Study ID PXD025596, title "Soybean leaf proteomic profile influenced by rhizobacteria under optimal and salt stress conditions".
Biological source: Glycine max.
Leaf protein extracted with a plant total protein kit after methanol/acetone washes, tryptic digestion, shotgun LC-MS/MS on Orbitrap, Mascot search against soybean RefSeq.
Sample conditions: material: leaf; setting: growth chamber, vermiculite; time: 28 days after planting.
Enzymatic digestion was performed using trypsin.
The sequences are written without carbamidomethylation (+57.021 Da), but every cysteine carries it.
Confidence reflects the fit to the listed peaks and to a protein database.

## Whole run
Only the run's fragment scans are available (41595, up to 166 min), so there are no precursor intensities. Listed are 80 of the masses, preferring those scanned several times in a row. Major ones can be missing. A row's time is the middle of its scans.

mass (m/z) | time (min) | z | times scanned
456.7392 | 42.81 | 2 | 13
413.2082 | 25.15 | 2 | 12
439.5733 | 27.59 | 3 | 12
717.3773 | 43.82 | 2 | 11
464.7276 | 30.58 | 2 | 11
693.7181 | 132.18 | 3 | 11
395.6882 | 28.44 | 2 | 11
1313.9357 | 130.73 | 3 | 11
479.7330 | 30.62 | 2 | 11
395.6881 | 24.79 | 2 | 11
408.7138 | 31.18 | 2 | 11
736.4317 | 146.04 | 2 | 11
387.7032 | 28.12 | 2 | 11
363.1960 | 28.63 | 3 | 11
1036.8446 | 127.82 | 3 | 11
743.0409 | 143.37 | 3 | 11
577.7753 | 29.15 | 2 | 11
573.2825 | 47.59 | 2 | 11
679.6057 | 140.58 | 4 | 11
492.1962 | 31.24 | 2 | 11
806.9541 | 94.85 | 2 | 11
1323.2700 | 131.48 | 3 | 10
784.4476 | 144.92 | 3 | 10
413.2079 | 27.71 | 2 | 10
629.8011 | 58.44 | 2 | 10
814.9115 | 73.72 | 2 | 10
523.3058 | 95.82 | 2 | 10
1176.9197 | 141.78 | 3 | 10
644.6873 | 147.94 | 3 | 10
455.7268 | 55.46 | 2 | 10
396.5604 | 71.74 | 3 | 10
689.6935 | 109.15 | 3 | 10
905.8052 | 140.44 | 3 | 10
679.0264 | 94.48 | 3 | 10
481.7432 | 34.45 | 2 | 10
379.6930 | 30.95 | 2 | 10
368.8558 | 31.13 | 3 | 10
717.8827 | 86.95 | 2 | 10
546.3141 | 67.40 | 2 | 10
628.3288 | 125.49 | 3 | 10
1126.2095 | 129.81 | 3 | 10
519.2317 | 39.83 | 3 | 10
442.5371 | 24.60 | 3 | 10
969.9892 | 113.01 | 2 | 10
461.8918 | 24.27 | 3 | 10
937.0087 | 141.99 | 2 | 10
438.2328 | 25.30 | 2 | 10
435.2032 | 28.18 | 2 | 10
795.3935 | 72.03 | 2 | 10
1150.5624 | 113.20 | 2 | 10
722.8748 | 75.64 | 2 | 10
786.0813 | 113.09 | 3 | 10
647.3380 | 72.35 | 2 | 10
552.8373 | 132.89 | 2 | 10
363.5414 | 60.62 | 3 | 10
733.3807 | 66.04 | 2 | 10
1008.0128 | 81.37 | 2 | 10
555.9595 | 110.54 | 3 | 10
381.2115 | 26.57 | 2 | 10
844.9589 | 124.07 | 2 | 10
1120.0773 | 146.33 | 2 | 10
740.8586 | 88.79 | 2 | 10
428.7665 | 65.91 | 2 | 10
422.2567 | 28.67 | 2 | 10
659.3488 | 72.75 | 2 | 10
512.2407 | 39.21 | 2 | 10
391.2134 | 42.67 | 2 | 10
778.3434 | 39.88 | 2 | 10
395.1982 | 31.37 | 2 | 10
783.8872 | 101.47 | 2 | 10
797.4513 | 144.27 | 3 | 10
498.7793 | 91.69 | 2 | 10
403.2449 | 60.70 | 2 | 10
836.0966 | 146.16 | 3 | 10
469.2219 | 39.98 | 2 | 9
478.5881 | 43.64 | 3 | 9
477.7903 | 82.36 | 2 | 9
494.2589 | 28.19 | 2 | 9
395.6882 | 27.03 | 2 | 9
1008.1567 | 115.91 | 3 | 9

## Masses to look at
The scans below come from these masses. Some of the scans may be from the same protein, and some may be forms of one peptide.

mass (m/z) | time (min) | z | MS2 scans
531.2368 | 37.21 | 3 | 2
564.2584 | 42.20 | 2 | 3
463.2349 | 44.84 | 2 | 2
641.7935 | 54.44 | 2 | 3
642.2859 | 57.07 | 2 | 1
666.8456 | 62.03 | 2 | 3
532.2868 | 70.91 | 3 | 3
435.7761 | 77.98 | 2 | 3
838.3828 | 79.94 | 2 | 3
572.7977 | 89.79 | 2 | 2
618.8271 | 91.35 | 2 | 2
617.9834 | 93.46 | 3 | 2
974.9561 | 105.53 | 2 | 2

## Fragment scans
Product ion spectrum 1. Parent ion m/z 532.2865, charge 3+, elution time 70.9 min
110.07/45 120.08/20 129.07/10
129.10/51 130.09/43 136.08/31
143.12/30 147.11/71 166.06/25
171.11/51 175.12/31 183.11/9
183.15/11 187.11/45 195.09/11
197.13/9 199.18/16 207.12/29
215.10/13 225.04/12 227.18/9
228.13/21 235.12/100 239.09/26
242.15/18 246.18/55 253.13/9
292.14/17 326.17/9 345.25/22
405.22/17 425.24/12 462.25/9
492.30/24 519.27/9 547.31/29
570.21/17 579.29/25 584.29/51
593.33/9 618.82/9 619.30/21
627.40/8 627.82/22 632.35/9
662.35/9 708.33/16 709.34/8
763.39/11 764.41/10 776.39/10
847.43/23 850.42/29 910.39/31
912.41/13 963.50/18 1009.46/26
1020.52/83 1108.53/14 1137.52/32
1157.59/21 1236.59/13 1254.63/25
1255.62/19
Call: IGAVPHGLSTDSDVVK
Confidence in the match: high, 99%
From: Endoplasmin homolog (LOC100819942, I1MY38)
Explained peaks: 147.11 [y1], 246.18 [y2], 345.25 [y3], 547.31 [y5], 850.42 [y8], 963.50 [y9], 1020.52 [y10], 1157.59 [y11], 579.29 [y11 2+], 1254.63 [y12], 627.82 [y12 2+], 171.11 [b2], 242.15 [b3], 632.35 [b7], 129.10 [y1-H2O], 130.09 [y1-NH3], 618.82 [y12-H2O 2+], 619.30 [y12-NH3 2+], 143.12 [a2], 129.07 [int GA], 187.11 [int DV-CO], 195.09 [int HG], 197.13 [int VP], 207.12 [int PH-CO], 215.10 [int DV], 228.13 [int GAV], 235.12 [int PH], 292.14 [int PHG], 405.22 [int AVPH], 110.07 [immonium H]

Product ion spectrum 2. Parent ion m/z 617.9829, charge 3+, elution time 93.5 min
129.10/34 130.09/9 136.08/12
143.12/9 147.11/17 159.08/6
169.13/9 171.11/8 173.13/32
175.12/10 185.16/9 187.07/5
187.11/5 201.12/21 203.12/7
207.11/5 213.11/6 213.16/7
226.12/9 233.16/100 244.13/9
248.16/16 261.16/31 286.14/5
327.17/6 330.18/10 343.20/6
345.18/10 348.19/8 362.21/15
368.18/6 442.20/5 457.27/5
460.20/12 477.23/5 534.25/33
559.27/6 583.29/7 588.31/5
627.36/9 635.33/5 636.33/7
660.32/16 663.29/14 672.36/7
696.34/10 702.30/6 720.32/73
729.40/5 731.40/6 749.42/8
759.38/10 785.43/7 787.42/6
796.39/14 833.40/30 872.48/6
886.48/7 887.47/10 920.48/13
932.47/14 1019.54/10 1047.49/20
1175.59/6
Call: FLSLTDKDVLGEGDNTK
Confidence in the match: high, 99%
From: Endoplasmin homolog (LOC100819942, I1MY38)
Explained peaks: 147.11 [y1], 248.16 [y2], 362.21 [y3], 477.23 [y4], 534.25 [y5], 663.29 [y6], 720.32 [y7], 833.40 [y8], 932.47 [y9], 1047.49 [y10], 1175.59 [y11], 696.34 [y13 2+], 796.39 [y15 2+], 261.16 [b2], 348.19 [b3], 920.48 [b8], 1019.54 [b9], 129.10 [y1-H2O], 130.09 [y1-NH3], 345.18 [y3-NH3], 460.20 [y4-NH3], 702.30 [y7-H2O], 330.18 [b3-H2O], 787.42 [b7-H2O], 233.16 [a2], 143.12 [int LG-CO], 159.08 [int GE-CO], 171.11 [int LG], 173.13 [int LS-CO], 185.16 [int VL-CO], 187.07 [int GE], 201.12 [int LS], 213.16 [int VL], 244.13 [int DK]

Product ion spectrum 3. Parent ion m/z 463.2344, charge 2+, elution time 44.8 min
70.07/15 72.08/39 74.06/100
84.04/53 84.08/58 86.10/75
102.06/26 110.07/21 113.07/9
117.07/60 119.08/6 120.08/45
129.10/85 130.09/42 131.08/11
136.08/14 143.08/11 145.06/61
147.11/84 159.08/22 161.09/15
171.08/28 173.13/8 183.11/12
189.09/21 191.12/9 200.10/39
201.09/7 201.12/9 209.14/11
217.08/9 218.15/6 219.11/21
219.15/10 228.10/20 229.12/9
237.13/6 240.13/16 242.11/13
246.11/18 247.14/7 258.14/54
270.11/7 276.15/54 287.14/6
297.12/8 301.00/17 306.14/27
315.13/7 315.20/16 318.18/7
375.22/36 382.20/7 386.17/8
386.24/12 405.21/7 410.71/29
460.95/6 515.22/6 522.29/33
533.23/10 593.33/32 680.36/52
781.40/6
Call: SGTSAFVEK
Confidence in the match: high, 99%
From: Endoplasmin homolog (LOC100819942, I1MY38)
Explained peaks: 147.11 [y1], 276.15 [y2], 375.22 [y3], 522.29 [y4], 593.33 [y5], 680.36 [y6], 145.06 [b2], 246.11 [b3], 129.10 [y1-H2O], 130.09 [y1-NH3], 258.14 [y2-H2O], 382.20 [y7-H2O 2+], 410.71 [y8-H2O 2+], 228.10 [b3-H2O], 315.13 [b4-H2O], 386.17 [b5-H2O], 533.23 [b6-H2O], 117.07 [a2], 131.08 [int GT-CO], 159.08 [int GT], 161.09 [int TS-CO], 171.08 [int TS-H2O], 189.09 [int TS], 191.12 [int AF-CO], 201.12 [int VE-CO], 219.11 [int AF], 219.15 [int FV-CO], 229.12 [int VE], 247.14 [int FV], 306.14 [int SAF], 318.18 [int AFV], 405.21 [int SAFV], 72.08 [immonium V], 74.06 [immonium T], 84.04 [immonium E-H2O], 84.08 [immonium K-NH3], 102.06 [immonium E], 120.08 [immonium F]

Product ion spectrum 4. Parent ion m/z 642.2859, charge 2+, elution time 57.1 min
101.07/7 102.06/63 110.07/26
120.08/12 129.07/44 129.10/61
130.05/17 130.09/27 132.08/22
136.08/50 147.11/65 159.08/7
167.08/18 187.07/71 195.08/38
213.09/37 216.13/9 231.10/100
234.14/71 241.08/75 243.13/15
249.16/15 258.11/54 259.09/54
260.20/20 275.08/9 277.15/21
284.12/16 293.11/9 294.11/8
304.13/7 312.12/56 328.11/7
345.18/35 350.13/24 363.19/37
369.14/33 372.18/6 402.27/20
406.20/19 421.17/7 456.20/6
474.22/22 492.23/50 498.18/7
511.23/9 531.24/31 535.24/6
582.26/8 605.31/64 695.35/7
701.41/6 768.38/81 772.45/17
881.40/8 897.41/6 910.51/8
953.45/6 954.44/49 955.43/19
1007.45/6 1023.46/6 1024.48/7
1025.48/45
Call: EEAGEYLEESK
Confidence in the match: high, 99%
From: Endoplasmin homolog (LOC100819942, I1MY38) (or a close relative)
Explained peaks: 147.11 [y1], 234.14 [y2], 363.19 [y3], 492.23 [y4], 605.31 [y5], 768.38 [y6], 897.41 [y7], 954.44 [y8], 1025.48 [y9], 259.09 [b2], 129.10 [y1-H2O], 130.09 [y1-NH3], 216.13 [y2-H2O], 345.18 [y3-H2O], 474.22 [y4-H2O], 241.08 [b2-H2O], 312.12 [b3-H2O], 369.14 [b4-H2O], 498.18 [b5-H2O], 102.06 [a1], 231.10 [a2], 101.07 [int AG-CO], 129.07 [int AG], 159.08 [int GE-CO], 187.07 [int GE], 243.13 [int LE], 249.16 [int YL-CO], 258.11 [int EAG], 277.15 [int YL], 293.11 [int EY], 350.13 [int GEY], 372.18 [int LEE], 406.20 [int EYL], 421.17 [int AGEY], 535.24 [int EYLE], 136.08 [immonium Y]
Probable co-eluting peptide: TSNAHAIADAALK (2+, m/z 641.84): 260.20 [y2], 402.27 [y4], 511.23 [b5], 582.26 [b6], 695.35 [b7], 772.45 [y8]

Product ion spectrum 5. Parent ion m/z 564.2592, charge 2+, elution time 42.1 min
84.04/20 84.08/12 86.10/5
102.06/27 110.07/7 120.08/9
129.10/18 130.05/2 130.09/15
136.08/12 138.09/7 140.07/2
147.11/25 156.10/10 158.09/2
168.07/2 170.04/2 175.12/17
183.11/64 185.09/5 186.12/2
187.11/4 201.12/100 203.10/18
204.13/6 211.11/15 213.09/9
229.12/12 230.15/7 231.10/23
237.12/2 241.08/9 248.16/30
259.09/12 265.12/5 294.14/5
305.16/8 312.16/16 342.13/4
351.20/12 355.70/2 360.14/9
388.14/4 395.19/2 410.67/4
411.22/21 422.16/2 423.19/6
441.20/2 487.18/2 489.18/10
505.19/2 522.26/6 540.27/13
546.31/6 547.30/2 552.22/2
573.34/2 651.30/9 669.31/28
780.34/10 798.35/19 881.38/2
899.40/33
Call: EVTEEEYTK
Confidence in the match: high, 99%
From: Endoplasmin homolog (LOC100819942, I1MY38)
Explained peaks: 147.11 [y1], 248.16 [y2], 411.22 [y3], 540.27 [y4], 669.31 [y5], 798.35 [y6], 899.40 [y7], 229.12 [b2], 129.10 [y1-H2O], 130.09 [y1-NH3], 230.15 [y2-H2O], 522.26 [y4-H2O], 651.30 [y5-H2O], 780.34 [y6-H2O], 881.38 [y7-H2O], 211.11 [b2-H2O], 312.16 [b3-H2O], 441.20 [b4-H2O], 102.06 [a1], 201.12 [a2], 203.10 [int TE-CO], 213.09 [int TE-H2O], 231.10 [int TE], 237.12 [int YT-CO], 241.08 [int EE-H2O], 259.09 [int EE], 265.12 [int YT], 342.13 [int TEE-H2O], 360.14 [int TEE], 388.14 [int EEE], 422.16 [int EEY], 489.18 [int TEEE], 84.04 [immonium E-H2O], 84.08 [immonium K-NH3], 136.08 [immonium Y]

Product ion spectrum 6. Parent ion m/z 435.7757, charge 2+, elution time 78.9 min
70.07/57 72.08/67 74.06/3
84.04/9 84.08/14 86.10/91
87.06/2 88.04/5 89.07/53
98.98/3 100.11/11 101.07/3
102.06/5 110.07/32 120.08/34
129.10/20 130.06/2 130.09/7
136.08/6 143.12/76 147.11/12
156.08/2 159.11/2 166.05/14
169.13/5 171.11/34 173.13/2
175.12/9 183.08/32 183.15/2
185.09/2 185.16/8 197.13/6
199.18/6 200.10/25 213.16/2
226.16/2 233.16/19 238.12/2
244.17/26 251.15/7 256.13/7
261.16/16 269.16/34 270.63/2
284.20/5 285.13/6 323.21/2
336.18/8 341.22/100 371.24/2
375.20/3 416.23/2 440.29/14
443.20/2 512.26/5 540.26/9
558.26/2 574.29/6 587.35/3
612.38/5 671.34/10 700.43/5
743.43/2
Call: AVLFVPPK
Confidence in the match: high, 99%
From: Endoplasmin homolog (LOC100819942, I1MY38)
Explained peaks: 147.11 [y1], 244.17 [y2], 341.22 [y3], 440.29 [y4], 587.35 [y5], 700.43 [y6], 171.11 [b2], 284.20 [b3], 129.10 [y1-H2O], 130.09 [y1-NH3], 226.16 [y2-H2O], 323.21 [y3-H2O], 143.12 [a2], 169.13 [int VP-CO], 185.16 [int VL-CO], 197.13 [int VP], 213.16 [int VL], 233.16 [int LF-CO], 261.16 [int LF], 70.07 [immonium P], 72.08 [immonium V], 84.08 [immonium K-NH3], 86.10 [immonium L/I], 120.08 [immonium F]

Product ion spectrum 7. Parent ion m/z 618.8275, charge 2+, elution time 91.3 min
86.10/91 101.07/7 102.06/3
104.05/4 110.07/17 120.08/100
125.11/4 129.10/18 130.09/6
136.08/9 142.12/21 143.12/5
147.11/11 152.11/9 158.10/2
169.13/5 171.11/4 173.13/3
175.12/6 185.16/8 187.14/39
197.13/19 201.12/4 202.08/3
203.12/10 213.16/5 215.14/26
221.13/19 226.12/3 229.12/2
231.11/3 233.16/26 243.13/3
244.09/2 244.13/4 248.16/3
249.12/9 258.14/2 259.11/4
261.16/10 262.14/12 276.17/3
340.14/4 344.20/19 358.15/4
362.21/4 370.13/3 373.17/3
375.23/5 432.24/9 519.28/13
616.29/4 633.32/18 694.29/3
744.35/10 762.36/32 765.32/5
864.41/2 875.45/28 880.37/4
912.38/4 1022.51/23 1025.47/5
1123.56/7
Call: LTFLENSGLDK
Confidence in the match: high, 99%
From: ascorbate ferrireductase (transmembrane) (LOC100306179, A0A0R0EBS2)
Explained peaks: 147.11 [y1], 262.14 [y2], 375.23 [y3], 432.24 [y4], 519.28 [y5], 633.32 [y6], 762.36 [y7], 875.45 [y8], 1022.51 [y9], 1123.56 [y10], 215.14 [b2], 362.21 [b3], 129.10 [y1-H2O], 130.09 [y1-NH3], 244.13 [y2-H2O], 616.29 [y6-NH3], 744.35 [y7-H2O], 373.17 [y7-NH3 2+], 197.13 [b2-H2O], 344.20 [b3-H2O], 187.14 [a2], 143.12 [int GL-CO], 171.11 [int GL], 201.12 [int LD-CO], 202.08 [int NS], 221.13 [int TF-CO], 229.12 [int LD], 231.11 [int TF-H2O], 233.16 [int FL-CO], 243.13 [int LE], 244.09 [int EN], 249.12 [int TF], 258.14 [int SGL], 259.11 [int NSG], 261.16 [int FL], 86.10 [immonium L/I], 102.06 [immonium E], 120.08 [immonium F]

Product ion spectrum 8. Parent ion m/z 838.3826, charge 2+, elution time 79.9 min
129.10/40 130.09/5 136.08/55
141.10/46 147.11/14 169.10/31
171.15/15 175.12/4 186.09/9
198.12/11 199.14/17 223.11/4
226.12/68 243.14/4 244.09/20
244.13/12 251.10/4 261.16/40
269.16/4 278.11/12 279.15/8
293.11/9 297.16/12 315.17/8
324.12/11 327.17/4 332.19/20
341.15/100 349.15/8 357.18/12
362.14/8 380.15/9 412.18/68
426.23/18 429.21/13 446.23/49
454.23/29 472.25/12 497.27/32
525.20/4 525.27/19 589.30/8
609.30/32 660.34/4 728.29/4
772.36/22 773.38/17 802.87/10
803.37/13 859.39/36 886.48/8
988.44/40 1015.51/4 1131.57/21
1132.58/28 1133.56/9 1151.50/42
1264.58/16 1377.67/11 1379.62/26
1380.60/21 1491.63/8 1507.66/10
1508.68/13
Call: APQDLYESYYNANK
Confidence in the match: high, 99%
From: Endoplasmin homolog (LOC100819942, I1MY38)
Explained peaks: 147.11 [y1], 261.16 [y2], 332.19 [y3], 446.23 [y4], 609.30 [y5], 772.36 [y6], 859.39 [y7], 988.44 [y8], 1151.50 [y9], 1264.58 [y10], 1379.62 [y11], 1507.66 [y12], 802.87 [y13 2+], 169.10 [b2], 297.16 [b3], 412.18 [b4], 525.27 [b5], 129.10 [y1-H2O], 130.09 [y1-NH3], 243.14 [y2-H2O], 244.13 [y2-NH3], 315.17 [y3-NH3], 429.21 [y4-NH3], 279.15 [b3-H2O], 141.10 [a2], 269.16 [a3], 497.27 [a5], 186.09 [int NA], 198.12 [int PQ-CO], 223.11 [int SY-CO], 226.12 [int PQ], 244.09 [int QD], 251.10 [int SY], 278.11 [int YN], 293.11 [int YE], 341.15 [int PQD], 349.15 [int YNA], 357.18 [int QDL], 362.14 [int YES-H2O], 380.15 [int YES], 454.23 [int PQDL], 136.08 [immonium Y], 803.37 [y13 2+ 13C], 1508.68 [y12 13C]

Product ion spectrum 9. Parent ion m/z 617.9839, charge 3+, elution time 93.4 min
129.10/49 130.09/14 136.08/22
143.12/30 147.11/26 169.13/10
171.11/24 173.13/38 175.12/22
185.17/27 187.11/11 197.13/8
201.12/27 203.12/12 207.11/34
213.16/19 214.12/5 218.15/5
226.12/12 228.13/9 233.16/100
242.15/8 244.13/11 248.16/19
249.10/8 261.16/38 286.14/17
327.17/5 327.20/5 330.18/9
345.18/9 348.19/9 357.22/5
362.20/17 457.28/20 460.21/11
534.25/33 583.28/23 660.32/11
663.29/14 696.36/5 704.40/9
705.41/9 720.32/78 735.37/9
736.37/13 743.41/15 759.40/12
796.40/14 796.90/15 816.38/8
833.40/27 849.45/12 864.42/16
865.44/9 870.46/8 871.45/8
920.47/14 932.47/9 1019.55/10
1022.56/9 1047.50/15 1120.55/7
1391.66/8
Same precursor as scan 2 and at about the same time. The peaks in common include that scan's y3, y5, y6, y7, y8, y9, y10 and y15 2+.
Call: FLSLTDKDVLGEGDNTK
Confidence in the match: high, 99%
From: Endoplasmin homolog (LOC100819942, I1MY38)
Explained peaks: 147.11 [y1], 248.16 [y2], 362.20 [y3], 534.25 [y5], 663.29 [y6], 720.32 [y7], 833.40 [y8], 932.47 [y9], 1047.50 [y10], 1391.66 [y13], 796.40 [y15 2+], 261.16 [b2], 348.19 [b3], 920.47 [b8], 1019.55 [b9], 129.10 [y1-H2O], 130.09 [y1-NH3], 345.18 [y3-NH3], 460.21 [y4-NH3], 816.38 [y8-NH3], 330.18 [b3-H2O], 233.16 [a2], 143.12 [int LG-CO], 171.11 [int LG], 173.13 [int LS-CO], 185.17 [int VL-CO], 201.12 [int LS], 213.16 [int VL], 244.13 [int DK], 796.90 [y15 2+ 13C]

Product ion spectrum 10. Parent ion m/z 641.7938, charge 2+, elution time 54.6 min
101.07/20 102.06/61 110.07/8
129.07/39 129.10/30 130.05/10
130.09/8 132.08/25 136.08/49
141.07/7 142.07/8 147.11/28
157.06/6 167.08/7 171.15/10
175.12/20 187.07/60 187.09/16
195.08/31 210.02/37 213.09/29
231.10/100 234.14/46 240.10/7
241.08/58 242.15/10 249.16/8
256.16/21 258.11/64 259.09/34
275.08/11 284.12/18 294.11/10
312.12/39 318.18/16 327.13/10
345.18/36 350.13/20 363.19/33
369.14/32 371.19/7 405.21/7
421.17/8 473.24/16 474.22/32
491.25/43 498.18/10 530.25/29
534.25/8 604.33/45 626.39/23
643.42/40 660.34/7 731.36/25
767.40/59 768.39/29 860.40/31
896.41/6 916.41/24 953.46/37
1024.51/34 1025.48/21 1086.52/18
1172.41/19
Call: EEAGEYLQESK
Confidence in the match: high, 99%
From: Endoplasmin homolog (LOC100819942, I1MY38)
Explained peaks: 147.11 [y1], 234.14 [y2], 363.19 [y3], 491.25 [y4], 604.33 [y5], 767.40 [y6], 953.46 [y8], 1024.51 [y9], 259.09 [b2], 129.10 [y1-H2O], 130.09 [y1-NH3], 345.18 [y3-H2O], 473.24 [y4-H2O], 474.22 [y4-NH3], 241.08 [b2-H2O], 312.12 [b3-H2O], 369.14 [b4-H2O], 498.18 [b5-H2O], 102.06 [a1], 231.10 [a2], 129.07 [int AG], 187.07 [int GE], 240.10 [int QE-H2O], 242.15 [int LQ], 258.11 [int QE], 350.13 [int GEY], 371.19 [int LQE], 405.21 [int YLQ], 421.17 [int AGEY], 101.07 [immonium Q], 136.08 [immonium Y]

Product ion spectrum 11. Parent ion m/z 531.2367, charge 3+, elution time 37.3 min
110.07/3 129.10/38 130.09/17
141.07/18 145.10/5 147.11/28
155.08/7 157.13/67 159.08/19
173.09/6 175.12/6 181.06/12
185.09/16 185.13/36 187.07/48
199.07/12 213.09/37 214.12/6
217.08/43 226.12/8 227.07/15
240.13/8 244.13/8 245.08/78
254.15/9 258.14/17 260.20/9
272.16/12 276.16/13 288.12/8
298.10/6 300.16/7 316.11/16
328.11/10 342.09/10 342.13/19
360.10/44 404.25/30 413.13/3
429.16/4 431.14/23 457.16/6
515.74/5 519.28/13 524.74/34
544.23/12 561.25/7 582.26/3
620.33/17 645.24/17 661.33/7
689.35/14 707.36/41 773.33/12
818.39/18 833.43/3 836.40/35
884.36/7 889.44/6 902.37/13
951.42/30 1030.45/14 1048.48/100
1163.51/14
Call: IADEDPDESTDKEK
Confidence in the match: high, 99%
From: Endoplasmin homolog (LOC100819942, I1MY38)
Explained peaks: 147.11 [y1], 276.16 [y2], 404.25 [y3], 519.28 [y4], 620.33 [y5], 707.36 [y6], 836.40 [y7], 951.42 [y8], 1048.48 [y9], 524.74 [y9 2+], 1163.51 [y10], 582.26 [y10 2+], 185.13 [b2], 300.16 [b3], 544.23 [b5], 129.10 [y1-H2O], 130.09 [y1-NH3], 258.14 [y2-H2O], 818.39 [y7-H2O], 515.74 [y9-H2O 2+], 157.13 [a2], 272.16 [a3], 159.08 [int AD-CO], 185.09 [int DP-CO], 187.07 [int AD], 199.07 [int ES-H2O], 213.09 [int DP], 217.08 [int ES], 227.07 [int DE-H2O], 244.13 [int DK], 245.08 [int DE], 298.10 [int ADE-H2O], 316.11 [int ADE], 328.11 [int DPD], 342.09 [int DED-H2O], 342.13 [int EDP], 360.10 [int DED], 431.14 [int ADED], 457.16 [int DEDP]

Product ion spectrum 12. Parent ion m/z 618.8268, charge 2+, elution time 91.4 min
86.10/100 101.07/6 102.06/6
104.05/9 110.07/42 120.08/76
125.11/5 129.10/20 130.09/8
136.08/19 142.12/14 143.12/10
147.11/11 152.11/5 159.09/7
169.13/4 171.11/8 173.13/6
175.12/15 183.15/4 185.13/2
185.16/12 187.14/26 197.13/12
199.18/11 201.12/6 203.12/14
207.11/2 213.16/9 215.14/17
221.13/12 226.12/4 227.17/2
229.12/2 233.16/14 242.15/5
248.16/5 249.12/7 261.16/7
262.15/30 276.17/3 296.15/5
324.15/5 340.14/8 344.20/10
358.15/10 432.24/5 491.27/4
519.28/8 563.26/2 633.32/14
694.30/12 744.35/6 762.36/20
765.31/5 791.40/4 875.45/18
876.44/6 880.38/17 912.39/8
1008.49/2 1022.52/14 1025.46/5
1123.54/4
Same precursor as scan 7 and at about the same time. The peaks in common include scan 7's b2, y1, y4, y5, y6, y7, y8 and y9.
Call: LTFLENSGLDK
Confidence in the match: high, 99%
From: ascorbate ferrireductase (transmembrane) (LOC100306179, A0A0R0EBS2)
Explained peaks: 147.11 [y1], 432.24 [y4], 519.28 [y5], 633.32 [y6], 762.36 [y7], 875.45 [y8], 1022.52 [y9], 215.14 [b2], 129.10 [y1-H2O], 130.09 [y1-NH3], 744.35 [y7-H2O], 197.13 [b2-H2O], 344.20 [b3-H2O], 187.14 [a2], 143.12 [int GL-CO], 171.11 [int GL], 201.12 [int LD-CO], 221.13 [int TF-CO], 229.12 [int LD], 233.16 [int FL-CO], 249.12 [int TF], 261.16 [int FL], 86.10 [immonium L/I], 102.06 [immonium E], 120.08 [immonium F]

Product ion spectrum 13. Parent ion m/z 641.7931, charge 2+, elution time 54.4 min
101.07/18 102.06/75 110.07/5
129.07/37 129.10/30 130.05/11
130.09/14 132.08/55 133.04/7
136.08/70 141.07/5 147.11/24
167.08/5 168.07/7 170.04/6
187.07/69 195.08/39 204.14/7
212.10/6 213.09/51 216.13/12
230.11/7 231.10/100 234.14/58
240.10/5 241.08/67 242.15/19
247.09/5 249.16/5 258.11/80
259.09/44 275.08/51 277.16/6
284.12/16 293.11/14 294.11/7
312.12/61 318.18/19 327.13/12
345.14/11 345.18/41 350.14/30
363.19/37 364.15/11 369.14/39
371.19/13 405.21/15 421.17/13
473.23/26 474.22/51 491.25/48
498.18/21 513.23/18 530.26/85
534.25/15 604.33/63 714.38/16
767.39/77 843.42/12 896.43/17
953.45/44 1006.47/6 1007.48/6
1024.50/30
The same precursor as scan 10 and at about the same time. The peaks in common include scan 10's y1, y2, y3, y4, y5, y6, y8 and y9.
Call: EEAGEYLQESK
Confidence in the match: high, 99%
From: Endoplasmin homolog (LOC100819942, I1MY38)
Explained peaks: 147.11 [y1], 234.14 [y2], 363.19 [y3], 491.25 [y4], 604.33 [y5], 767.39 [y6], 896.43 [y7], 953.45 [y8], 1024.50 [y9], 259.09 [b2], 129.10 [y1-H2O], 130.09 [y1-NH3], 216.13 [y2-H2O], 345.18 [y3-H2O], 473.23 [y4-H2O], 474.22 [y4-NH3], 241.08 [b2-H2O], 312.12 [b3-H2O], 369.14 [b4-H2O], 498.18 [b5-H2O], 102.06 [a1], 231.10 [a2], 129.07 [int AG], 187.07 [int GE], 230.11 [int QE-CO], 240.10 [int QE-H2O], 242.15 [int LQ], 249.16 [int YL-CO], 258.11 [int QE], 277.16 [int YL], 293.11 [int EY], 327.13 [int QES-H2O], 345.14 [int QES], 350.14 [int GEY], 371.19 [int LQE], 405.21 [int YLQ], 421.17 [int AGEY], 534.25 [int EYLQ], 101.07 [immonium Q], 136.08 [immonium Y]

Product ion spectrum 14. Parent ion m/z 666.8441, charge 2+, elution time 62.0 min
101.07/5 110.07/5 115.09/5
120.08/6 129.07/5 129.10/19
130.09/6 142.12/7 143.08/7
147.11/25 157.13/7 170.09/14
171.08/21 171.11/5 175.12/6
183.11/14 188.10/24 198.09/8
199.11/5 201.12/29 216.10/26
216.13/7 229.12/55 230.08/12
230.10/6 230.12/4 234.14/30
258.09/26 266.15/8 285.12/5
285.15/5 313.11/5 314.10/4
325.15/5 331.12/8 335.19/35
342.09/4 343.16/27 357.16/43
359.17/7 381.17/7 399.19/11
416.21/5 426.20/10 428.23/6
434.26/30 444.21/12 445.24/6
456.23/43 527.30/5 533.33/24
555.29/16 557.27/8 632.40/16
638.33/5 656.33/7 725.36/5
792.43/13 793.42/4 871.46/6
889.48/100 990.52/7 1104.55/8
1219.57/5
Call: LDNTPCVVVTSK
Confidence in the match: high, 99%
From: Endoplasmin homolog (LOC100819942, I1MY38)
Explained peaks: 147.11 [y1], 234.14 [y2], 335.19 [y3], 434.26 [y4], 533.33 [y5], 632.40 [y6], 792.43 [y7], 889.48 [y8], 445.24 [y8 2+], 990.52 [y9], 229.12 [b2], 343.16 [b3], 444.21 [b4], 129.10 [y1-H2O], 130.09 [y1-NH3], 216.13 [y2-H2O], 325.15 [b3-H2O], 426.20 [b4-H2O], 201.12 [a2], 416.21 [a4], 171.11 [int TP-CO], 188.10 [int NT-CO], 198.09 [int NT-H2O], 199.11 [int TP], 216.10 [int NT], 230.08 [int DN], 230.10 [int PC-CO], 258.09 [int PC], 313.11 [int DNT-H2O], 331.12 [int DNT], 357.16 [int PCV], 359.17 [int CVV], 456.23 [int PCVV], 555.29 [int PCVVV]

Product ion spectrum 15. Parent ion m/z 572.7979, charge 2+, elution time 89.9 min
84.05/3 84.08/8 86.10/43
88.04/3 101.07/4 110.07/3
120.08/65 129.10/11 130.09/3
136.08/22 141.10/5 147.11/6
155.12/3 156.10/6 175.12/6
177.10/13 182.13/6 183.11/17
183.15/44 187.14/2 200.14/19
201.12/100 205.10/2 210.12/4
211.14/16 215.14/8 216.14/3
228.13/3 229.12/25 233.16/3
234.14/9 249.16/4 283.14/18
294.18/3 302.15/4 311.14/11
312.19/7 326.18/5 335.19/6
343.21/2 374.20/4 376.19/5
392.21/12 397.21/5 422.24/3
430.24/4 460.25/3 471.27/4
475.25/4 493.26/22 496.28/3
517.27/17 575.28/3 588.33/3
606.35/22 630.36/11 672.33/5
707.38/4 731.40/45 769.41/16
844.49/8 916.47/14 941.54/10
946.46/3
Call: DIFYITGTSK
Confidence in the match: high, 99%
From: Endoplasmin homolog (LOC100819942, I1MY38)
Explained peaks: 147.11 [y1], 234.14 [y2], 335.19 [y3], 392.21 [y4], 493.26 [y5], 606.35 [y6], 769.41 [y7], 916.47 [y8], 229.12 [b2], 376.19 [b3], 129.10 [y1-H2O], 130.09 [y1-NH3], 216.14 [y2-H2O], 374.20 [y4-H2O], 475.25 [y5-H2O], 588.33 [y6-H2O], 88.04 [a1], 201.12 [a2], 187.14 [int IT-CO], 215.14 [int IT], 283.14 [int FY-CO], 311.14 [int FY], 84.08 [immonium K-NH3], 86.10 [immonium L/I], 120.08 [immonium F], 136.08 [immonium Y]
Probable co-eluting peptide: GFPITISSPAR (2+, m/z 573.32): 175.12 [y1], 205.10 [b2], 302.15 [b3], 343.21 [y3], 430.24 [y4], 517.27 [y5], 630.36 [y6], 731.40 [y7], 844.49 [y8], 941.54 [y9]

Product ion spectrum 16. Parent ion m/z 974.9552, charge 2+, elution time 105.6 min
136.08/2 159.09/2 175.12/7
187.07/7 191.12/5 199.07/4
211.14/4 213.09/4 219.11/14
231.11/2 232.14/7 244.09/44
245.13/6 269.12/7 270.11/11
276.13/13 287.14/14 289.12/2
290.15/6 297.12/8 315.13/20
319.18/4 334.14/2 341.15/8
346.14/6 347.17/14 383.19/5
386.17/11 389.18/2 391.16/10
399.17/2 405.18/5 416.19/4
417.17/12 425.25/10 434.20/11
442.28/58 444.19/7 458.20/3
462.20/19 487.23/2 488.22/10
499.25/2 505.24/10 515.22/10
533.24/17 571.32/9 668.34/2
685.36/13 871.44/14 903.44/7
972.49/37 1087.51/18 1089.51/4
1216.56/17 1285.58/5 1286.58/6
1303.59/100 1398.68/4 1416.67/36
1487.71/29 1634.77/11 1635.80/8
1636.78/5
Call: ADGAFAISEDTWNEPLGR
Confidence in the match: high, 99%
From: Endoplasmin homolog (LOC100819942, I1MY38)
Explained peaks: 175.12 [y1], 232.14 [y2], 442.28 [y4], 571.32 [y5], 685.36 [y6], 871.44 [y7], 972.49 [y8], 1087.51 [y9], 1216.56 [y10], 1303.59 [y11], 1416.67 [y12], 1487.71 [y13], 1634.77 [y14], 187.07 [b2], 244.09 [b3], 315.13 [b4], 462.20 [b5], 533.24 [b6], 425.25 [y4-NH3], 668.34 [y6-NH3], 1285.58 [y11-H2O], 1398.68 [y12-H2O], 297.12 [b4-H2O], 444.19 [b5-H2O], 515.22 [b6-H2O], 287.14 [a4], 434.20 [a5], 505.24 [a6], 191.12 [int AF-CO], 211.14 [int PL], 219.11 [int AF], 276.13 [int GAF], 290.15 [int AFA], 341.15 [int NEP], 347.17 [int GAFA], 391.16 [int DGAF], 159.09 [immonium W], 1286.58 [y11-H2O 13C]

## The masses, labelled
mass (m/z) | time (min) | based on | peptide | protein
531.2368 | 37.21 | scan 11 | IADEDPDESTDKEK | Endoplasmin homolog (I1MY38)
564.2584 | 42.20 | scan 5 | EVTEEEYTK | Endoplasmin homolog (I1MY38)
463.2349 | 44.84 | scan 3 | SGTSAFVEK | Endoplasmin homolog (I1MY38)
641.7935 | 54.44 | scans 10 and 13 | EEAGEYLQESK | Endoplasmin homolog (I1MY38)
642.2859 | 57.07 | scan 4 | EEAGEYLEESK | Endoplasmin homolog (I1MY38) (or a close relative)
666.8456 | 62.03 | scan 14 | LDNTPCVVVTSK | Endoplasmin homolog (I1MY38)
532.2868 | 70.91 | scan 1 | IGAVPHGLSTDSDVVK | Endoplasmin homolog (I1MY38)
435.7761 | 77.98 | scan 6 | AVLFVPPK | Endoplasmin homolog (I1MY38)
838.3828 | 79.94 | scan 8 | APQDLYESYYNANK | Endoplasmin homolog (I1MY38)
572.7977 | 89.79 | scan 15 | DIFYITGTSK | Endoplasmin homolog (I1MY38)
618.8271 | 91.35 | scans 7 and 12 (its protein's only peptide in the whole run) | LTFLENSGLDK | ascorbate ferrireductase (transmembrane) (A0A0R0EBS2) (rests on one peptide)
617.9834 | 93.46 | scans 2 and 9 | FLSLTDKDVLGEGDNTK | Endoplasmin homolog (I1MY38)
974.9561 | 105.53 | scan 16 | ADGAFAISEDTWNEPLGR | Endoplasmin homolog (I1MY38)

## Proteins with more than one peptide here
- Scans 1, 2, 3, 4, 5, 6, 8, 9, 10, 11, 13, 14, 15 and 16: 12 peptides of Endoplasmin homolog (LOC100819942, I1MY38). These scans cover residues 47-62, 121-137, 175-183, 228-245, 255-265, 358-366, 396-417, 486-499, 570-579 and 669-680 of its 814 residues. 1 of the peptides could also come from a close relative.